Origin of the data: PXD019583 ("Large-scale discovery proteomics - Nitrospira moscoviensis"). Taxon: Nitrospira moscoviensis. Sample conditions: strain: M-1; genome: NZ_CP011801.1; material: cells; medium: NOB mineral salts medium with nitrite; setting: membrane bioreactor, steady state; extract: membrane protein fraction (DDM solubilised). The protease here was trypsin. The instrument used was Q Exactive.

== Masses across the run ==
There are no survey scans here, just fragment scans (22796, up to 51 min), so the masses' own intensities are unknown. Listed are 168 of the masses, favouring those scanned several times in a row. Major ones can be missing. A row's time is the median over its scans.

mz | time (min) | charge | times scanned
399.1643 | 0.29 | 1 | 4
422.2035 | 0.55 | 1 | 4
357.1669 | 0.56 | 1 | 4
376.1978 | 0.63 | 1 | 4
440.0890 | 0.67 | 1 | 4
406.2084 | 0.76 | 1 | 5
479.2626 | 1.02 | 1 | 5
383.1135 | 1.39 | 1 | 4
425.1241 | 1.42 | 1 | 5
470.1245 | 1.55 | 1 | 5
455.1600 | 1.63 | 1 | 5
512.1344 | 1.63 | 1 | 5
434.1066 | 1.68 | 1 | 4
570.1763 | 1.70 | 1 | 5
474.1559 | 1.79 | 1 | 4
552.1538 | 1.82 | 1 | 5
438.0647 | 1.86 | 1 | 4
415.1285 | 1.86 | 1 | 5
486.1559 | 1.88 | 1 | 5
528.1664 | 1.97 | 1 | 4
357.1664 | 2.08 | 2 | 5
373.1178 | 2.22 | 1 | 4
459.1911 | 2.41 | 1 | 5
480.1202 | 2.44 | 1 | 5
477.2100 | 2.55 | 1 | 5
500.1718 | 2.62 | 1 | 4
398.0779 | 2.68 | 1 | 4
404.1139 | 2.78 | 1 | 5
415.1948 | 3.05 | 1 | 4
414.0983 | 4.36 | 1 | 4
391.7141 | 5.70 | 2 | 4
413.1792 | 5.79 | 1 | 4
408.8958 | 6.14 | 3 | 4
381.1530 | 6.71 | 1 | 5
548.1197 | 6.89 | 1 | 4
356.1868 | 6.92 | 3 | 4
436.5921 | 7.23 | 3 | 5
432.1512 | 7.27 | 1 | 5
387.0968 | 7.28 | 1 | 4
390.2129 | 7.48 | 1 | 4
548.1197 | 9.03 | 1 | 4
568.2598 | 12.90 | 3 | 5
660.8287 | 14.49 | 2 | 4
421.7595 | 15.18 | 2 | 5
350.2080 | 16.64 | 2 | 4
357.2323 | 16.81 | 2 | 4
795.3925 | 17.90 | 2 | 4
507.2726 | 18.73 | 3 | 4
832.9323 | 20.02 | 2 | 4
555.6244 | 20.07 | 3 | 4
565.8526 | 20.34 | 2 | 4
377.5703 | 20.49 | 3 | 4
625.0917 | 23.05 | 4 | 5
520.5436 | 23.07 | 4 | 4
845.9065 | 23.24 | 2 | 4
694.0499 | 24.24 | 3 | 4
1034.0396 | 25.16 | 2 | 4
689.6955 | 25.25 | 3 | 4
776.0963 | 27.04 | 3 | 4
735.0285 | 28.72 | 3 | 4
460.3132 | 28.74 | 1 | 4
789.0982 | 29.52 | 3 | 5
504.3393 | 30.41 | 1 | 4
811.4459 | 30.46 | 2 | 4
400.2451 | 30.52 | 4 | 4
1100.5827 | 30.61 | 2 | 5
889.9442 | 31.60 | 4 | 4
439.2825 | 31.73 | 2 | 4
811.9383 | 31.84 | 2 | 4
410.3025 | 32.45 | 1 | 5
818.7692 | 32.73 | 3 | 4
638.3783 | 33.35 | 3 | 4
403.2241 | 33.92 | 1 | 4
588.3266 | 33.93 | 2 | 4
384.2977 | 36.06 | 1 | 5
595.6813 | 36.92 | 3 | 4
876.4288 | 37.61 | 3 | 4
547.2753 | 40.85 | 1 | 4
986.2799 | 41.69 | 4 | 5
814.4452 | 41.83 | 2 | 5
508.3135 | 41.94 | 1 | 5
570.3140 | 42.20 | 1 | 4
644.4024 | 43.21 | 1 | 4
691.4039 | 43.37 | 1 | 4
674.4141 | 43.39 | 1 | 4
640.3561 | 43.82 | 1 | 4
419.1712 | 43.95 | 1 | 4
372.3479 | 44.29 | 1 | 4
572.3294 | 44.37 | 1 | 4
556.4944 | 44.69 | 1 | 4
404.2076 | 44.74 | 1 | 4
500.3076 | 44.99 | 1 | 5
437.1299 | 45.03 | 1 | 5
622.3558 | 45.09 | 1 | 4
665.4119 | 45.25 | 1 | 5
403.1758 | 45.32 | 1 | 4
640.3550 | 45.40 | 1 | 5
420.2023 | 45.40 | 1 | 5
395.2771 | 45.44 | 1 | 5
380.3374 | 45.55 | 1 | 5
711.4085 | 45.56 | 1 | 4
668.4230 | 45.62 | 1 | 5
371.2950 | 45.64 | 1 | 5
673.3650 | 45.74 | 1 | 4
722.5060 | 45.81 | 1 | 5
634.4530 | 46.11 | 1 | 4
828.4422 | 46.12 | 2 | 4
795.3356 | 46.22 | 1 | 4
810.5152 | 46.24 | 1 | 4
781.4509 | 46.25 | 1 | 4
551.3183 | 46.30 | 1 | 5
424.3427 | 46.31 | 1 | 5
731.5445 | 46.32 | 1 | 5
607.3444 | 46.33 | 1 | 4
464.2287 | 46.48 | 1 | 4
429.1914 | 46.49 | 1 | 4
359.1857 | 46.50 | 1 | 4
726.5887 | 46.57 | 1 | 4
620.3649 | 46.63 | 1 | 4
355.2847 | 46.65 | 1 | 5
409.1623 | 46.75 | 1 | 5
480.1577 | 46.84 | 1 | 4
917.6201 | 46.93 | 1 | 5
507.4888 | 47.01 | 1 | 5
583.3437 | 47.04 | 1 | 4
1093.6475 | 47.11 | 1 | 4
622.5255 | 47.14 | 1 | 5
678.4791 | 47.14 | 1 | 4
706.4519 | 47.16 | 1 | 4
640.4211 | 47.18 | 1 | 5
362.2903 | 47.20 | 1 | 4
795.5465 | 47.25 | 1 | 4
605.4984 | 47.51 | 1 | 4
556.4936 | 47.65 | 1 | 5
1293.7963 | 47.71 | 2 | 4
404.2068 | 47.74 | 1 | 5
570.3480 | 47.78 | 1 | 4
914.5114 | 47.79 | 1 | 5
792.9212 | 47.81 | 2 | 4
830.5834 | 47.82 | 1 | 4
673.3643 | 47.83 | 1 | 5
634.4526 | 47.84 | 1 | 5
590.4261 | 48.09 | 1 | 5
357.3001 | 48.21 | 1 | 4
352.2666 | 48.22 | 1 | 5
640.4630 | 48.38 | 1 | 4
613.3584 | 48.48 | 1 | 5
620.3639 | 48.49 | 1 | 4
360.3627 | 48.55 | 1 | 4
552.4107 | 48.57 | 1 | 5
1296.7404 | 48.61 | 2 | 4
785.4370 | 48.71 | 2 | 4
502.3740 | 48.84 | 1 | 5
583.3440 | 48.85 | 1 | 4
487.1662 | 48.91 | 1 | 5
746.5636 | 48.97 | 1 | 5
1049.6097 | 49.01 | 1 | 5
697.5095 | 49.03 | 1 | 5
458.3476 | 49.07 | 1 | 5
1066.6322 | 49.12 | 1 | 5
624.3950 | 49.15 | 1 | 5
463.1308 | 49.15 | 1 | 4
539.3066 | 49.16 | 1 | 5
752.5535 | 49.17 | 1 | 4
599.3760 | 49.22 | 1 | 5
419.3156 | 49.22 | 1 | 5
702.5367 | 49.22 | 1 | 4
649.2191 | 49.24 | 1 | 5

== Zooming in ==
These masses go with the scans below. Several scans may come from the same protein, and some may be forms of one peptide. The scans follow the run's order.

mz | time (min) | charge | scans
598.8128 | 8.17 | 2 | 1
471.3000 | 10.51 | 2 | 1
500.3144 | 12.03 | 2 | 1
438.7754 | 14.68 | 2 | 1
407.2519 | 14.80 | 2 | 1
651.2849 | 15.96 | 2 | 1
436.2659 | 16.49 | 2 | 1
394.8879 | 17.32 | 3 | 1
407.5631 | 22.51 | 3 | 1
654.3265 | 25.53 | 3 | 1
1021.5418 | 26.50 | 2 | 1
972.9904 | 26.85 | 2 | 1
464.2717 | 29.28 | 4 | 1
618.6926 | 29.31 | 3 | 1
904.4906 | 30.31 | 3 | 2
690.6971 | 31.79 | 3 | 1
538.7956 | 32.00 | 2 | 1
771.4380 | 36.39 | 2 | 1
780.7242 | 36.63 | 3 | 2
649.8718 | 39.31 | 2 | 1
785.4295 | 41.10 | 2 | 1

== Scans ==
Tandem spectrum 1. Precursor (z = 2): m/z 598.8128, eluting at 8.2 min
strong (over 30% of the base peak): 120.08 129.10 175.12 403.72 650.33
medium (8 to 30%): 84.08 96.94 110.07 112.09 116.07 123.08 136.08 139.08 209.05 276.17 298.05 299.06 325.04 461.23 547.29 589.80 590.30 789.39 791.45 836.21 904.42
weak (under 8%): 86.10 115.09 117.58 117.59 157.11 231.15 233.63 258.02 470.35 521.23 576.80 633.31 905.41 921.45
Peaks accounted for: y1 at 175.12, y6 at 650.33, y7^2 at 403.72, b2 at 276.17, b4 at 547.29, b8 at 921.45, b8^2 at 461.23, y1-H2O at 157.11, y6-NH3 at 633.31, y7-NH3 at 789.39, b8-NH3 at 904.42, p-H2O^2 at 589.80, p-NH3^2 at 590.30, imm(K-NH3) at 84.08, imm(R-NH3) at 112.09, imm(F) at 120.08, imm(Y) at 136.08
Call: FKDRPGGYTR
Est. probability: 0.98
Next best: n/a

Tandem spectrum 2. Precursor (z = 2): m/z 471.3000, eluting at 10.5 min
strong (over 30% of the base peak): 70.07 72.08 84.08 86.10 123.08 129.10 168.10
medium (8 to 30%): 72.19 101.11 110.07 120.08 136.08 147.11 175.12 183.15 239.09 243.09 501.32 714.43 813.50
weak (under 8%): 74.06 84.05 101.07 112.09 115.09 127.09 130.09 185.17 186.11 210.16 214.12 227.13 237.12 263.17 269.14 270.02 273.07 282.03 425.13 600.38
Peaks accounted for: y1 at 175.12, y4 at 501.32, y5 at 600.38, y6 at 714.43, y7 at 813.50, b2-H2O at 210.16, a1 at 101.11, imm(V) at 72.08, imm(K-NH3) at 84.08, imm(L/I) at 86.10, imm(R-NH3) at 112.09
Call: KVNVLNVR
Est. probability: 0.95
Next best: n/a

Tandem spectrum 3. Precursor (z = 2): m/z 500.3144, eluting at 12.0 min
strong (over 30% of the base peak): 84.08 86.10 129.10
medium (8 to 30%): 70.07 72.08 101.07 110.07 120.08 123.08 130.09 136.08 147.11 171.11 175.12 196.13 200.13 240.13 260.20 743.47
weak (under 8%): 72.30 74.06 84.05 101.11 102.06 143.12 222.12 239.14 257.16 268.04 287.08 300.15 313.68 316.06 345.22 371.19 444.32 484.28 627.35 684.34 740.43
Peaks accounted for: y1 at 147.11, y2 at 260.20, y4 at 444.32, y7 at 743.47, b2 at 257.16, b6 at 627.35, b7 at 740.43, y1-H2O at 129.10, y1-NH3 at 130.09, b2-NH3 at 240.13, a1 at 101.11, internal AVE at 300.15, internal AVEA at 371.19, imm(V) at 72.08, imm(E-H2O) at 84.05, imm(K-NH3) at 84.08, imm(L/I) at 86.10, imm(Q) at 101.07, imm(E) at 102.06
Call: KQAVEALLK
Est. probability: 0.99
Next best: n/a

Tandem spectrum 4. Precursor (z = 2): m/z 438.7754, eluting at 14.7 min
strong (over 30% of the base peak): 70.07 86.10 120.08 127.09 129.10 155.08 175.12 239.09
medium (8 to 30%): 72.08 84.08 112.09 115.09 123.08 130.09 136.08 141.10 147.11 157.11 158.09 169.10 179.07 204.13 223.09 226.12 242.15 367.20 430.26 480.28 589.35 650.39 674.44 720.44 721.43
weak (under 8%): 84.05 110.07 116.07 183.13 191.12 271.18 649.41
Peaks accounted for: y1 at 175.12, y5 at 649.41, y6 at 720.44, b5 at 589.35, y1-H2O at 157.11, y1-NH3 at 158.09, y2-NH3 at 271.18, p-NH3^2 at 430.26, imm(L/I) at 86.10, imm(R-NH3) at 112.09, imm(F) at 120.08
Call: RALTFLR
Est. probability: 0.99
Next best: n/a

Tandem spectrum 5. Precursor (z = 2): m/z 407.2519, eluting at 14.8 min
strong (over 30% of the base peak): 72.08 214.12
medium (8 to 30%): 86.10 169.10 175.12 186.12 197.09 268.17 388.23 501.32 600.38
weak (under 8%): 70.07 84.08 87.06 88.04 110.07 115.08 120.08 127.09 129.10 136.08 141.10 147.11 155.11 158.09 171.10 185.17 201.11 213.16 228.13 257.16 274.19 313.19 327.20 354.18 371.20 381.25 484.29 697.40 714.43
Relative to scan 2, this peptide measures about 128.10 Da lighter. Recurring here: that scan's y1, y4, y5 and y6.
Peaks accounted for: y1 at 175.12, y2 at 274.19, y3 at 388.23, y4 at 501.32, y5 at 600.38, y6 at 714.43, b2 at 214.12, b3 at 313.19, y1-NH3 at 158.09, y2-NH3 at 257.16, y3-NH3 at 371.20, y4-NH3 at 484.29, y6-NH3 at 697.40, b2-NH3 at 197.09, a2 at 186.12, internal VL-CO at 185.17, internal VL at 213.16, internal LN at 228.13, internal NVL at 327.20, imm(V) at 72.08, imm(L/I) at 86.10, imm(N) at 87.06
Call: VNVLNVR
Est. probability: 0.99
Next best: n/a

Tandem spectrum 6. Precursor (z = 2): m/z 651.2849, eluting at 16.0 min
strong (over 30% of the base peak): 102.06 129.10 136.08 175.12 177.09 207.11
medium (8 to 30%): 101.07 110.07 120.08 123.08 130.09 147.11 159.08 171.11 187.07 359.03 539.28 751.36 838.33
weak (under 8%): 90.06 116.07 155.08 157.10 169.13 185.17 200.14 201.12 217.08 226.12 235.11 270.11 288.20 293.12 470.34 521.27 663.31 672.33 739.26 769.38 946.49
Peaks accounted for: y1 at 90.06, y2 at 177.09, b2 at 187.07, b5-H2O at 539.28, b7-CH4SO at 769.38, a1 at 102.06, a2 at 159.08, imm(Y) at 136.08
Call: EGEKLEM(+15.99)YESA
Est. probability: 0.90
Next best: n/a

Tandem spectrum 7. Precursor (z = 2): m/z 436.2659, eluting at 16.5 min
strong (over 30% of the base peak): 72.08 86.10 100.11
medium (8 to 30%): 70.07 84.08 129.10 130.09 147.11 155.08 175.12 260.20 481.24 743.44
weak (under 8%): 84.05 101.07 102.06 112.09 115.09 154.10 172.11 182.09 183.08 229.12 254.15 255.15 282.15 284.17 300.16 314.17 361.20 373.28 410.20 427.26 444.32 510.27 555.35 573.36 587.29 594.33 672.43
Against scan 3, the neutral mass is about 128.10 Da lighter. Recurring here: that scan's y1, y2 and y4.
Peaks accounted for: y1 at 147.11, y2 at 260.20, y3 at 373.28, y4 at 444.32, y5 at 573.36, y6 at 672.43, y1-H2O at 129.10, y1-NH3 at 130.09, y5-H2O at 555.35, b2-H2O at 182.09, b2-NH3 at 183.08, b3-NH3 at 282.15, b4-H2O at 410.20, b5-H2O at 481.24, b6-H2O at 594.33, a1 at 101.07, a2 at 172.11, p-H2O^2 at 427.26, internal VE at 229.12, internal AVE at 300.16, internal EAL at 314.17, imm(V) at 72.08, imm(E-H2O) at 84.05, imm(K-NH3) at 84.08, imm(L/I) at 86.10, imm(E) at 102.06
Call: QAVEALLK
Est. probability: 0.99
Next best: n/a

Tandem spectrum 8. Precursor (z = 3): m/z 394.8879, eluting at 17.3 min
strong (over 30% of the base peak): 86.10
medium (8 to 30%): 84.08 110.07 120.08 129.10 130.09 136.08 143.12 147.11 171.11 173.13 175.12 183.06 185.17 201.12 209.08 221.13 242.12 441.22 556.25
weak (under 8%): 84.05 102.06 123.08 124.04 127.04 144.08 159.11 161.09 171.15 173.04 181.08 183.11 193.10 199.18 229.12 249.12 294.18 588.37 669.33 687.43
Peaks accounted for: y1 at 175.12, y3 at 441.22, y4 at 556.25, y5 at 669.33, a2 at 185.17, imm(E-H2O) at 84.05, imm(L/I) at 86.10, imm(E) at 102.06, imm(H) at 110.07
Call: LVTSLLDHER
Est. probability: 0.70
Next best: n/a

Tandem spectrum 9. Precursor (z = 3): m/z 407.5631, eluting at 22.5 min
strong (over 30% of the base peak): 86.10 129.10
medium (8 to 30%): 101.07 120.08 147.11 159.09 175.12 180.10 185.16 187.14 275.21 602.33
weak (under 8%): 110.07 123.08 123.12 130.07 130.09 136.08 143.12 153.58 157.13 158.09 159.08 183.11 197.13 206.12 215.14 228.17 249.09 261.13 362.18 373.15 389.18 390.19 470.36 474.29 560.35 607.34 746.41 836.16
Peaks accounted for: y1 at 147.11, y2 at 275.21, y4 at 560.35, y6 at 746.41, b2 at 261.13, b3 at 362.18, y1-H2O at 129.10, y1-NH3 at 130.09, b2-CH4SO at 197.13, internal TL-CO at 187.14, internal TL at 215.14, internal VK at 228.17, internal M(+15.99)T at 249.09, internal ADW at 373.15, imm(L/I) at 86.10, imm(W) at 159.09
Call: IM(+15.99)TLADWVKK
Est. probability: 0.99
Next best: n/a

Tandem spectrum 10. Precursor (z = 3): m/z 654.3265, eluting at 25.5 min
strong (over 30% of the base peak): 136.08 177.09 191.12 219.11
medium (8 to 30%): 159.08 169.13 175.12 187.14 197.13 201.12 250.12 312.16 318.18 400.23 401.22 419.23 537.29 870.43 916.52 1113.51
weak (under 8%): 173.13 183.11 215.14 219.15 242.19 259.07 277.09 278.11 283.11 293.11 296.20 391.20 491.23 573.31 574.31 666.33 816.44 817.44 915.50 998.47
Peaks accounted for: y2 at 177.09, b2 at 219.11, b3 at 318.18, b4 at 419.23, y2-H2O at 159.08, b4-H2O at 401.22, a2 at 191.12, internal VT-CO at 173.13, internal VT-H2O at 183.11, internal TL-CO at 187.14, internal TL-H2O at 197.13, internal VT at 201.12, internal TL at 215.14, internal LK at 242.19, internal EM(+15.99)-H2O at 259.07, internal EM(+15.99) at 277.09, internal YE at 293.11, imm(Y) at 136.08
Call: AFVTLKEGEKLEM(+15.99)YESA
Est. probability: 0.90
Next best: n/a

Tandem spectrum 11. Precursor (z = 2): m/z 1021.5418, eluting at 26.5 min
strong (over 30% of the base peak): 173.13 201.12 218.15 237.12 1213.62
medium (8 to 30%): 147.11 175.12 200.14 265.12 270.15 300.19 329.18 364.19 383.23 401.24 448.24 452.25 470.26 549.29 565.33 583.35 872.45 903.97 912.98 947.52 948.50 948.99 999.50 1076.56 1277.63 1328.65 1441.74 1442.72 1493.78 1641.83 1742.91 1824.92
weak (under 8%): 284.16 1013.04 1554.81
Peaks accounted for: y1 at 147.11, y2 at 218.15, y4 at 448.24, y5 at 549.29, y8 at 947.52, y9 at 1076.56, y10 at 1213.62, y11 at 1328.65, y12 at 1441.74, y13 at 1554.81, y14 at 1641.83, y15 at 1742.91, b2 at 201.12, b3 at 300.19, b4 at 401.24, b13 at 1493.78, b16 at 1824.92, b16^2 at 912.98, b17^2 at 948.50, y2-H2O at 200.14, y3-H2O at 329.18, b4-H2O at 383.23, b5-H2O at 470.26, b6-H2O at 583.35, b16-H2O^2 at 903.97, a2 at 173.13, p-NH3^2 at 1013.04
Call: SLVTSLLDHERIETTEAK
Est. probability: 0.99
Next best: n/a

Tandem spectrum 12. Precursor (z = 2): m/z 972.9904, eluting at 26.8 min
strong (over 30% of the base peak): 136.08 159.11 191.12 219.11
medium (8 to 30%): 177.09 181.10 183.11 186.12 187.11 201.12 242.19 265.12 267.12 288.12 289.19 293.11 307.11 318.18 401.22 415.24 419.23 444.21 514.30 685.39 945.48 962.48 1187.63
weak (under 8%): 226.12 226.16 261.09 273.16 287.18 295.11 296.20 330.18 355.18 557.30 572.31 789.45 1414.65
Against scan 10, the neutral mass is about 15.99 Da lighter. Recurring here: that scan's b2, b3, b4 and y2.
Peaks accounted for: y2 at 177.09, b2 at 219.11, b3 at 318.18, b4 at 419.23, b7 at 789.45, y3-H2O at 288.12, b4-H2O at 401.22, b5-H2O at 514.30, a2 at 191.12, internal VT-H2O at 183.11, internal VT at 201.12, internal LK at 242.19, internal EM at 261.09, internal YE-CO at 265.12, internal MY-CO at 267.12, internal YE at 293.11, internal MY at 295.11, internal KEGE at 444.21, imm(Y) at 136.08
Call: AFVTLKEGEKLEMYESA
Est. probability: 0.90
Next best: n/a

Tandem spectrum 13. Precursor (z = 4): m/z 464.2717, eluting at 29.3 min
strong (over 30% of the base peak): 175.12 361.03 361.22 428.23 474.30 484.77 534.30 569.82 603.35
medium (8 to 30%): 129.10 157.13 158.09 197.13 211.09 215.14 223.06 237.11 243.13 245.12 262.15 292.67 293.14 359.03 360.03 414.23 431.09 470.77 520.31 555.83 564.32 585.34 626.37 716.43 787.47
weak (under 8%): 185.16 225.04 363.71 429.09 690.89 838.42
Peaks accounted for: y1 at 175.12, y2 at 262.15, y3 at 361.22, y4 at 474.30, y5 at 603.35, y6 at 716.43, y7 at 787.47, b5^2 at 292.67, b7^2 at 363.71, b8^2 at 428.23, b9^2 at 484.77, b10^2 at 534.30, b11^2 at 569.82, b12^2 at 626.37, b13^2 at 690.89, y1-NH3 at 158.09, y2-NH3 at 245.12, y5-H2O at 585.34, y10-H2O^2 at 555.83, b8-NH3 at 838.42, internal EL-CO at 215.14, internal EL at 243.13
Call: RRVGDAAELVAIELVSR
Est. probability: 0.99
Next best: n/a

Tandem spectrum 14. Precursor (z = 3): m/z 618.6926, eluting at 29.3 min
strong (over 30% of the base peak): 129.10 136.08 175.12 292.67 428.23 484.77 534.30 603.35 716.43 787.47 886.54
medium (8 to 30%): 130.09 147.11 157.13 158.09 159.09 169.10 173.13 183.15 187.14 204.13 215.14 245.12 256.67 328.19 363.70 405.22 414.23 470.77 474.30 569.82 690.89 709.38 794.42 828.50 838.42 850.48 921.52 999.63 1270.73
Same neutral mass as scan 13, in a different charge state and at about the same time. Recurring here: that scan's b10^2, b11^2, b13^2, y1, y4, y5, y6 and y7.
Peaks accounted for: y1 at 175.12, y4 at 474.30, y5 at 603.35, y6 at 716.43, y7 at 787.47, y8 at 886.54, y9 at 999.63, y12 at 1270.73, b5^2 at 292.67, b6^2 at 328.19, b7^2 at 363.70, b8^2 at 428.23, b9^2 at 484.77, b10^2 at 534.30, b11^2 at 569.82, b13^2 at 690.89, y1-NH3 at 158.09, y2-NH3 at 245.12, b7-NH3 at 709.38, b8-NH3 at 838.42
Call: RRVGDAAELVAIELVSR
Est. probability: 0.99
Next best: n/a

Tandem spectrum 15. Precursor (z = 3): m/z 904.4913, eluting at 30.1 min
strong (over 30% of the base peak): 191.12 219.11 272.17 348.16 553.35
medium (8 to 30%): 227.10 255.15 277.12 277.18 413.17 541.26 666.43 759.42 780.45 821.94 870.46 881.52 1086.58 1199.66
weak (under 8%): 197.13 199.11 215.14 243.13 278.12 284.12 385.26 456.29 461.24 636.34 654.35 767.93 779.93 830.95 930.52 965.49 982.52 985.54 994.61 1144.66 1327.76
Peaks accounted for: nothing assigned
Call: unknown

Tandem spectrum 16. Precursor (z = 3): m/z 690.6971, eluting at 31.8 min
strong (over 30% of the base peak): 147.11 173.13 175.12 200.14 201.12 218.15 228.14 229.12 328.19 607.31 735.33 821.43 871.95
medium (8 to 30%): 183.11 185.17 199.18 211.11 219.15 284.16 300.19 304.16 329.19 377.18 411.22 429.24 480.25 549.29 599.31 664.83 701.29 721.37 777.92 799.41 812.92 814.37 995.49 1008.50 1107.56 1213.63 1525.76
Relative to scan 11, the neutral mass is about 28.00 Da heavier. The peaks in common include that scan's y1, y2, y5 and y10. Moved by the same mass: scan 11's b2 to 229.12, b3 to 328.19, b4 to 429.24.
Peaks accounted for: y1 at 147.11, y2 at 218.15, y5 at 549.29, y10 at 1213.63, y10^2 at 607.31, y11^2 at 664.83, y12^2 at 721.37, y13^2 at 777.92, y14^2 at 821.43, y15^2 at 871.95, b2 at 229.12, b3 at 328.19, b4 at 429.24, y2-H2O at 200.14, y3-H2O at 329.19, y14-NH3^2 at 812.92, b2-H2O at 211.11, b4-H2O at 411.22, a2 at 201.12, a3 at 300.19
Call: (+27.99)-SLVTSLLDHERIETTEAK
Est. probability: 0.90
Next best: n/a

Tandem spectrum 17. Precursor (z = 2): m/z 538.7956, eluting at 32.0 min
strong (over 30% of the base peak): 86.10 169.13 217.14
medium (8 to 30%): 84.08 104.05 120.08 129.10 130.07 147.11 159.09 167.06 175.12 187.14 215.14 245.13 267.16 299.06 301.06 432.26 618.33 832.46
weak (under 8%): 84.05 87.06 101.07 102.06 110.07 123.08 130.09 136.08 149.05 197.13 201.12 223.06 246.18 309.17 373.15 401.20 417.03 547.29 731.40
Peaks accounted for: y1 at 147.11, y2 at 246.18, y3 at 432.26, y4 at 547.29, y5 at 618.33, y6 at 731.40, y7 at 832.46, b2 at 245.13, y1-H2O at 129.10, y1-NH3 at 130.09, a2 at 217.14, internal TL-CO at 187.14, internal TL-H2O at 197.13, internal TL at 215.14, internal ADW at 373.15, internal TLAD at 401.20, imm(K-NH3) at 84.08, imm(L/I) at 86.10, imm(M) at 104.05, imm(W) at 159.09
Call: IMTLADWVK
Est. probability: 0.99
Next best: n/a

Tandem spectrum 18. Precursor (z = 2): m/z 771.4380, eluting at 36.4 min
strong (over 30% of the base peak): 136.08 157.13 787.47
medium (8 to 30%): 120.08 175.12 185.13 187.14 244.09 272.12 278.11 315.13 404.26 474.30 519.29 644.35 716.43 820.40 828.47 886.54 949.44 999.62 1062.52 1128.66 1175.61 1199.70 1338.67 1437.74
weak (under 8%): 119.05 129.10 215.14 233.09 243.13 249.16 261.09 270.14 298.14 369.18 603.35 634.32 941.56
Against scan 14, the neutral mass is about 312.19 Da lighter. Shared peaks include that scan's y1, y4, y5, y6, y7, y8 and y9.
Peaks accounted for: y1 at 175.12, y4 at 474.30, y5 at 603.35, y6 at 716.43, y7 at 787.47, y8 at 886.54, y9 at 999.62, y10 at 1128.66, y11 at 1199.70, b3 at 272.12, a2 at 129.10, internal GDA at 244.09, internal GDAA at 315.13
Call: VGDAAELVAIELVSR
Est. probability: 0.90
Next best: n/a
Probably co-isolated: ALYNETSVVYLLEWDDRTK/3 at m/z 772.39, with b2 at 185.13, y3 at 404.26, y4 at 519.29, y5 at 634.32, y6 at 820.40, y7 at 949.44, y8 at 1062.52, y9 at 1175.61, y10 at 1338.67, y11 at 1437.74

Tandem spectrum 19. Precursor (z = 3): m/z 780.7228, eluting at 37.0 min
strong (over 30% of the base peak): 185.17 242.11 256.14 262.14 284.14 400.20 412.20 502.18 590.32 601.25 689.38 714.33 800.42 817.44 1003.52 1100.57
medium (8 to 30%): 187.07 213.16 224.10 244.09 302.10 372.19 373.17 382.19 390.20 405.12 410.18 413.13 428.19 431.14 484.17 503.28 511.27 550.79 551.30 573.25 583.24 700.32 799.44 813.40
Peaks accounted for: b8 at 799.44, y3-NH3 at 372.19
Call: EAEALLATNLGGESWSPQPVDR
Est. probability: 0.60
Next best: n/a

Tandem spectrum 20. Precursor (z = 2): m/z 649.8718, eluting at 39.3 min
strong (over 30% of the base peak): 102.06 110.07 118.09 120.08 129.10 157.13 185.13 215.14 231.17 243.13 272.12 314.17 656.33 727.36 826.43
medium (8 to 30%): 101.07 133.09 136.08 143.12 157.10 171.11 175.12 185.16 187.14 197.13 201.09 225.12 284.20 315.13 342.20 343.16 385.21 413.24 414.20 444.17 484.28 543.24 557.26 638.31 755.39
Peaks accounted for: y1 at 118.09, y2 at 231.17, b2 at 157.10, b3 at 272.12, b4 at 343.16, b5 at 414.20, b6 at 543.24, b7 at 656.33, b8 at 755.39, b9 at 826.43, y3-H2O at 342.20, b7-H2O at 638.31, a2 at 129.10, internal LVA at 284.20, internal AEL at 314.17, internal GDAA at 315.13, internal AAEL at 385.21, internal AELV at 413.24, imm(E) at 102.06
Call: VGDAAELVAIELV
Est. probability: 0.90
Next best: n/a

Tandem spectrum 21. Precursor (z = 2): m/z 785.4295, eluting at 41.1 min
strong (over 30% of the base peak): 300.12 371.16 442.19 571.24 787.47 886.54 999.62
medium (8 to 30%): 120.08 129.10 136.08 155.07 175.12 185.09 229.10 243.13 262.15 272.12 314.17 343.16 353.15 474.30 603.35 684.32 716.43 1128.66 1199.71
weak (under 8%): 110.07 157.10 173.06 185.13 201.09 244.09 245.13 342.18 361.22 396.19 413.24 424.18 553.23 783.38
Relative to scan 18, this peptide measures about 27.98 Da heavier. Shared peaks include that scan's y4, y5, y6, y7, y8, y9, y10 and y11.
Peaks accounted for: y1 at 175.12, y2 at 262.15, y3 at 361.22, y4 at 474.30, y5 at 603.35, y6 at 716.43, y7 at 787.47, y8 at 886.54, y9 at 999.62, y10 at 1128.66, y11 at 1199.71, b2 at 185.09, b3 at 300.12, b4 at 371.16, b5 at 442.19, b6 at 571.24, b7 at 684.32, b8 at 783.38, y2-NH3 at 245.13, b4-H2O at 353.15, b5-H2O at 424.18, b6-H2O at 553.23, a2 at 157.10, a3 at 272.12, a4 at 343.16, internal GD at 173.06, internal AI at 185.13, internal AE at 201.09, internal EL at 243.13, internal GDA at 244.09, internal AEL at 314.17, internal AELV at 413.24
Call: (+27.99)-VGDAAELVAIELVSR
Est. probability: 0.85
Next best: n/a

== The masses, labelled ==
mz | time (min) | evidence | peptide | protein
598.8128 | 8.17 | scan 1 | FKDRPGGYTR | rplQ
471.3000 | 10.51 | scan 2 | KVNVLNVR | rplW
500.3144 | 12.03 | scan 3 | KQAVEALLK | rplW
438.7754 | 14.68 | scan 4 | RALTFLR | rplQ
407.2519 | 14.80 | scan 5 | VNVLNVR | rplW
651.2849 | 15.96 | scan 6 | EGEKLEM(+15.99)YESA | rplW
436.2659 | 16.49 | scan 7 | QAVEALLK | rplW
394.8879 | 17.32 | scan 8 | LVTSLLDHER (uncertain) | rplQ, if the peptide is right
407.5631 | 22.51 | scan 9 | IM(+15.99)TLADWVKK | porD
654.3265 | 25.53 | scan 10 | AFVTLKEGEKLEM(+15.99)YESA | rplW
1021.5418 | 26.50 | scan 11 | SLVTSLLDHERIETTEAK | rplQ
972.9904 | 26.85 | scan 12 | AFVTLKEGEKLEMYESA | rplW
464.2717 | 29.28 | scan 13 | RRVGDAAELVAIELVSR | rplQ
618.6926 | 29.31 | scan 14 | RRVGDAAELVAIELVSR | rplQ
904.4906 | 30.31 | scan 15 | unknown | -
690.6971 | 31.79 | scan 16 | (+27.99)-SLVTSLLDHERIETTEAK | rplQ
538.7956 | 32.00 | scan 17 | IMTLADWVK | porD
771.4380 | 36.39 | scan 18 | VGDAAELVAIELVSR | rplQ
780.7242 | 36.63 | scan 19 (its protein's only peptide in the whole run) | EAEALLATNLGGESWSPQPVDR (uncertain) | Putative Soluble lytic murein transglycosylase (A0A0K2GI71), if the peptide is right (rests on one peptide)
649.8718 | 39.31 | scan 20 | VGDAAELVAIELV | rplQ
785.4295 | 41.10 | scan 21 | (+27.99)-VGDAAELVAIELVSR | rplQ

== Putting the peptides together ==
- Scans 1, 4, 11, 13, 14, 16, 18, 20 and 21: 6 peptides of Large ribosomal subunit protein bL17 (rplQ, A0A0K2GAN0). These scans cover residues 23-40, 65-71, 87-96 and 102-118 of its 142 residues. Scan 8 may belong here too.
- Scans 2, 3, 5, 6, 7, 10 and 12: 6 peptides of Large ribosomal subunit protein uL23 (rplW, A0A0K2G9I7). These scans cover residues 42-50, 55-62 and 81-97 of its 97 residues.
- Scans 9 and 17: 2 peptides of Pyruvate:ferredoxin oxidoreductase delta subunit (PorD) (porD, A0A0K2G8I3). These scans cover residues 184-193 of its 210 residues.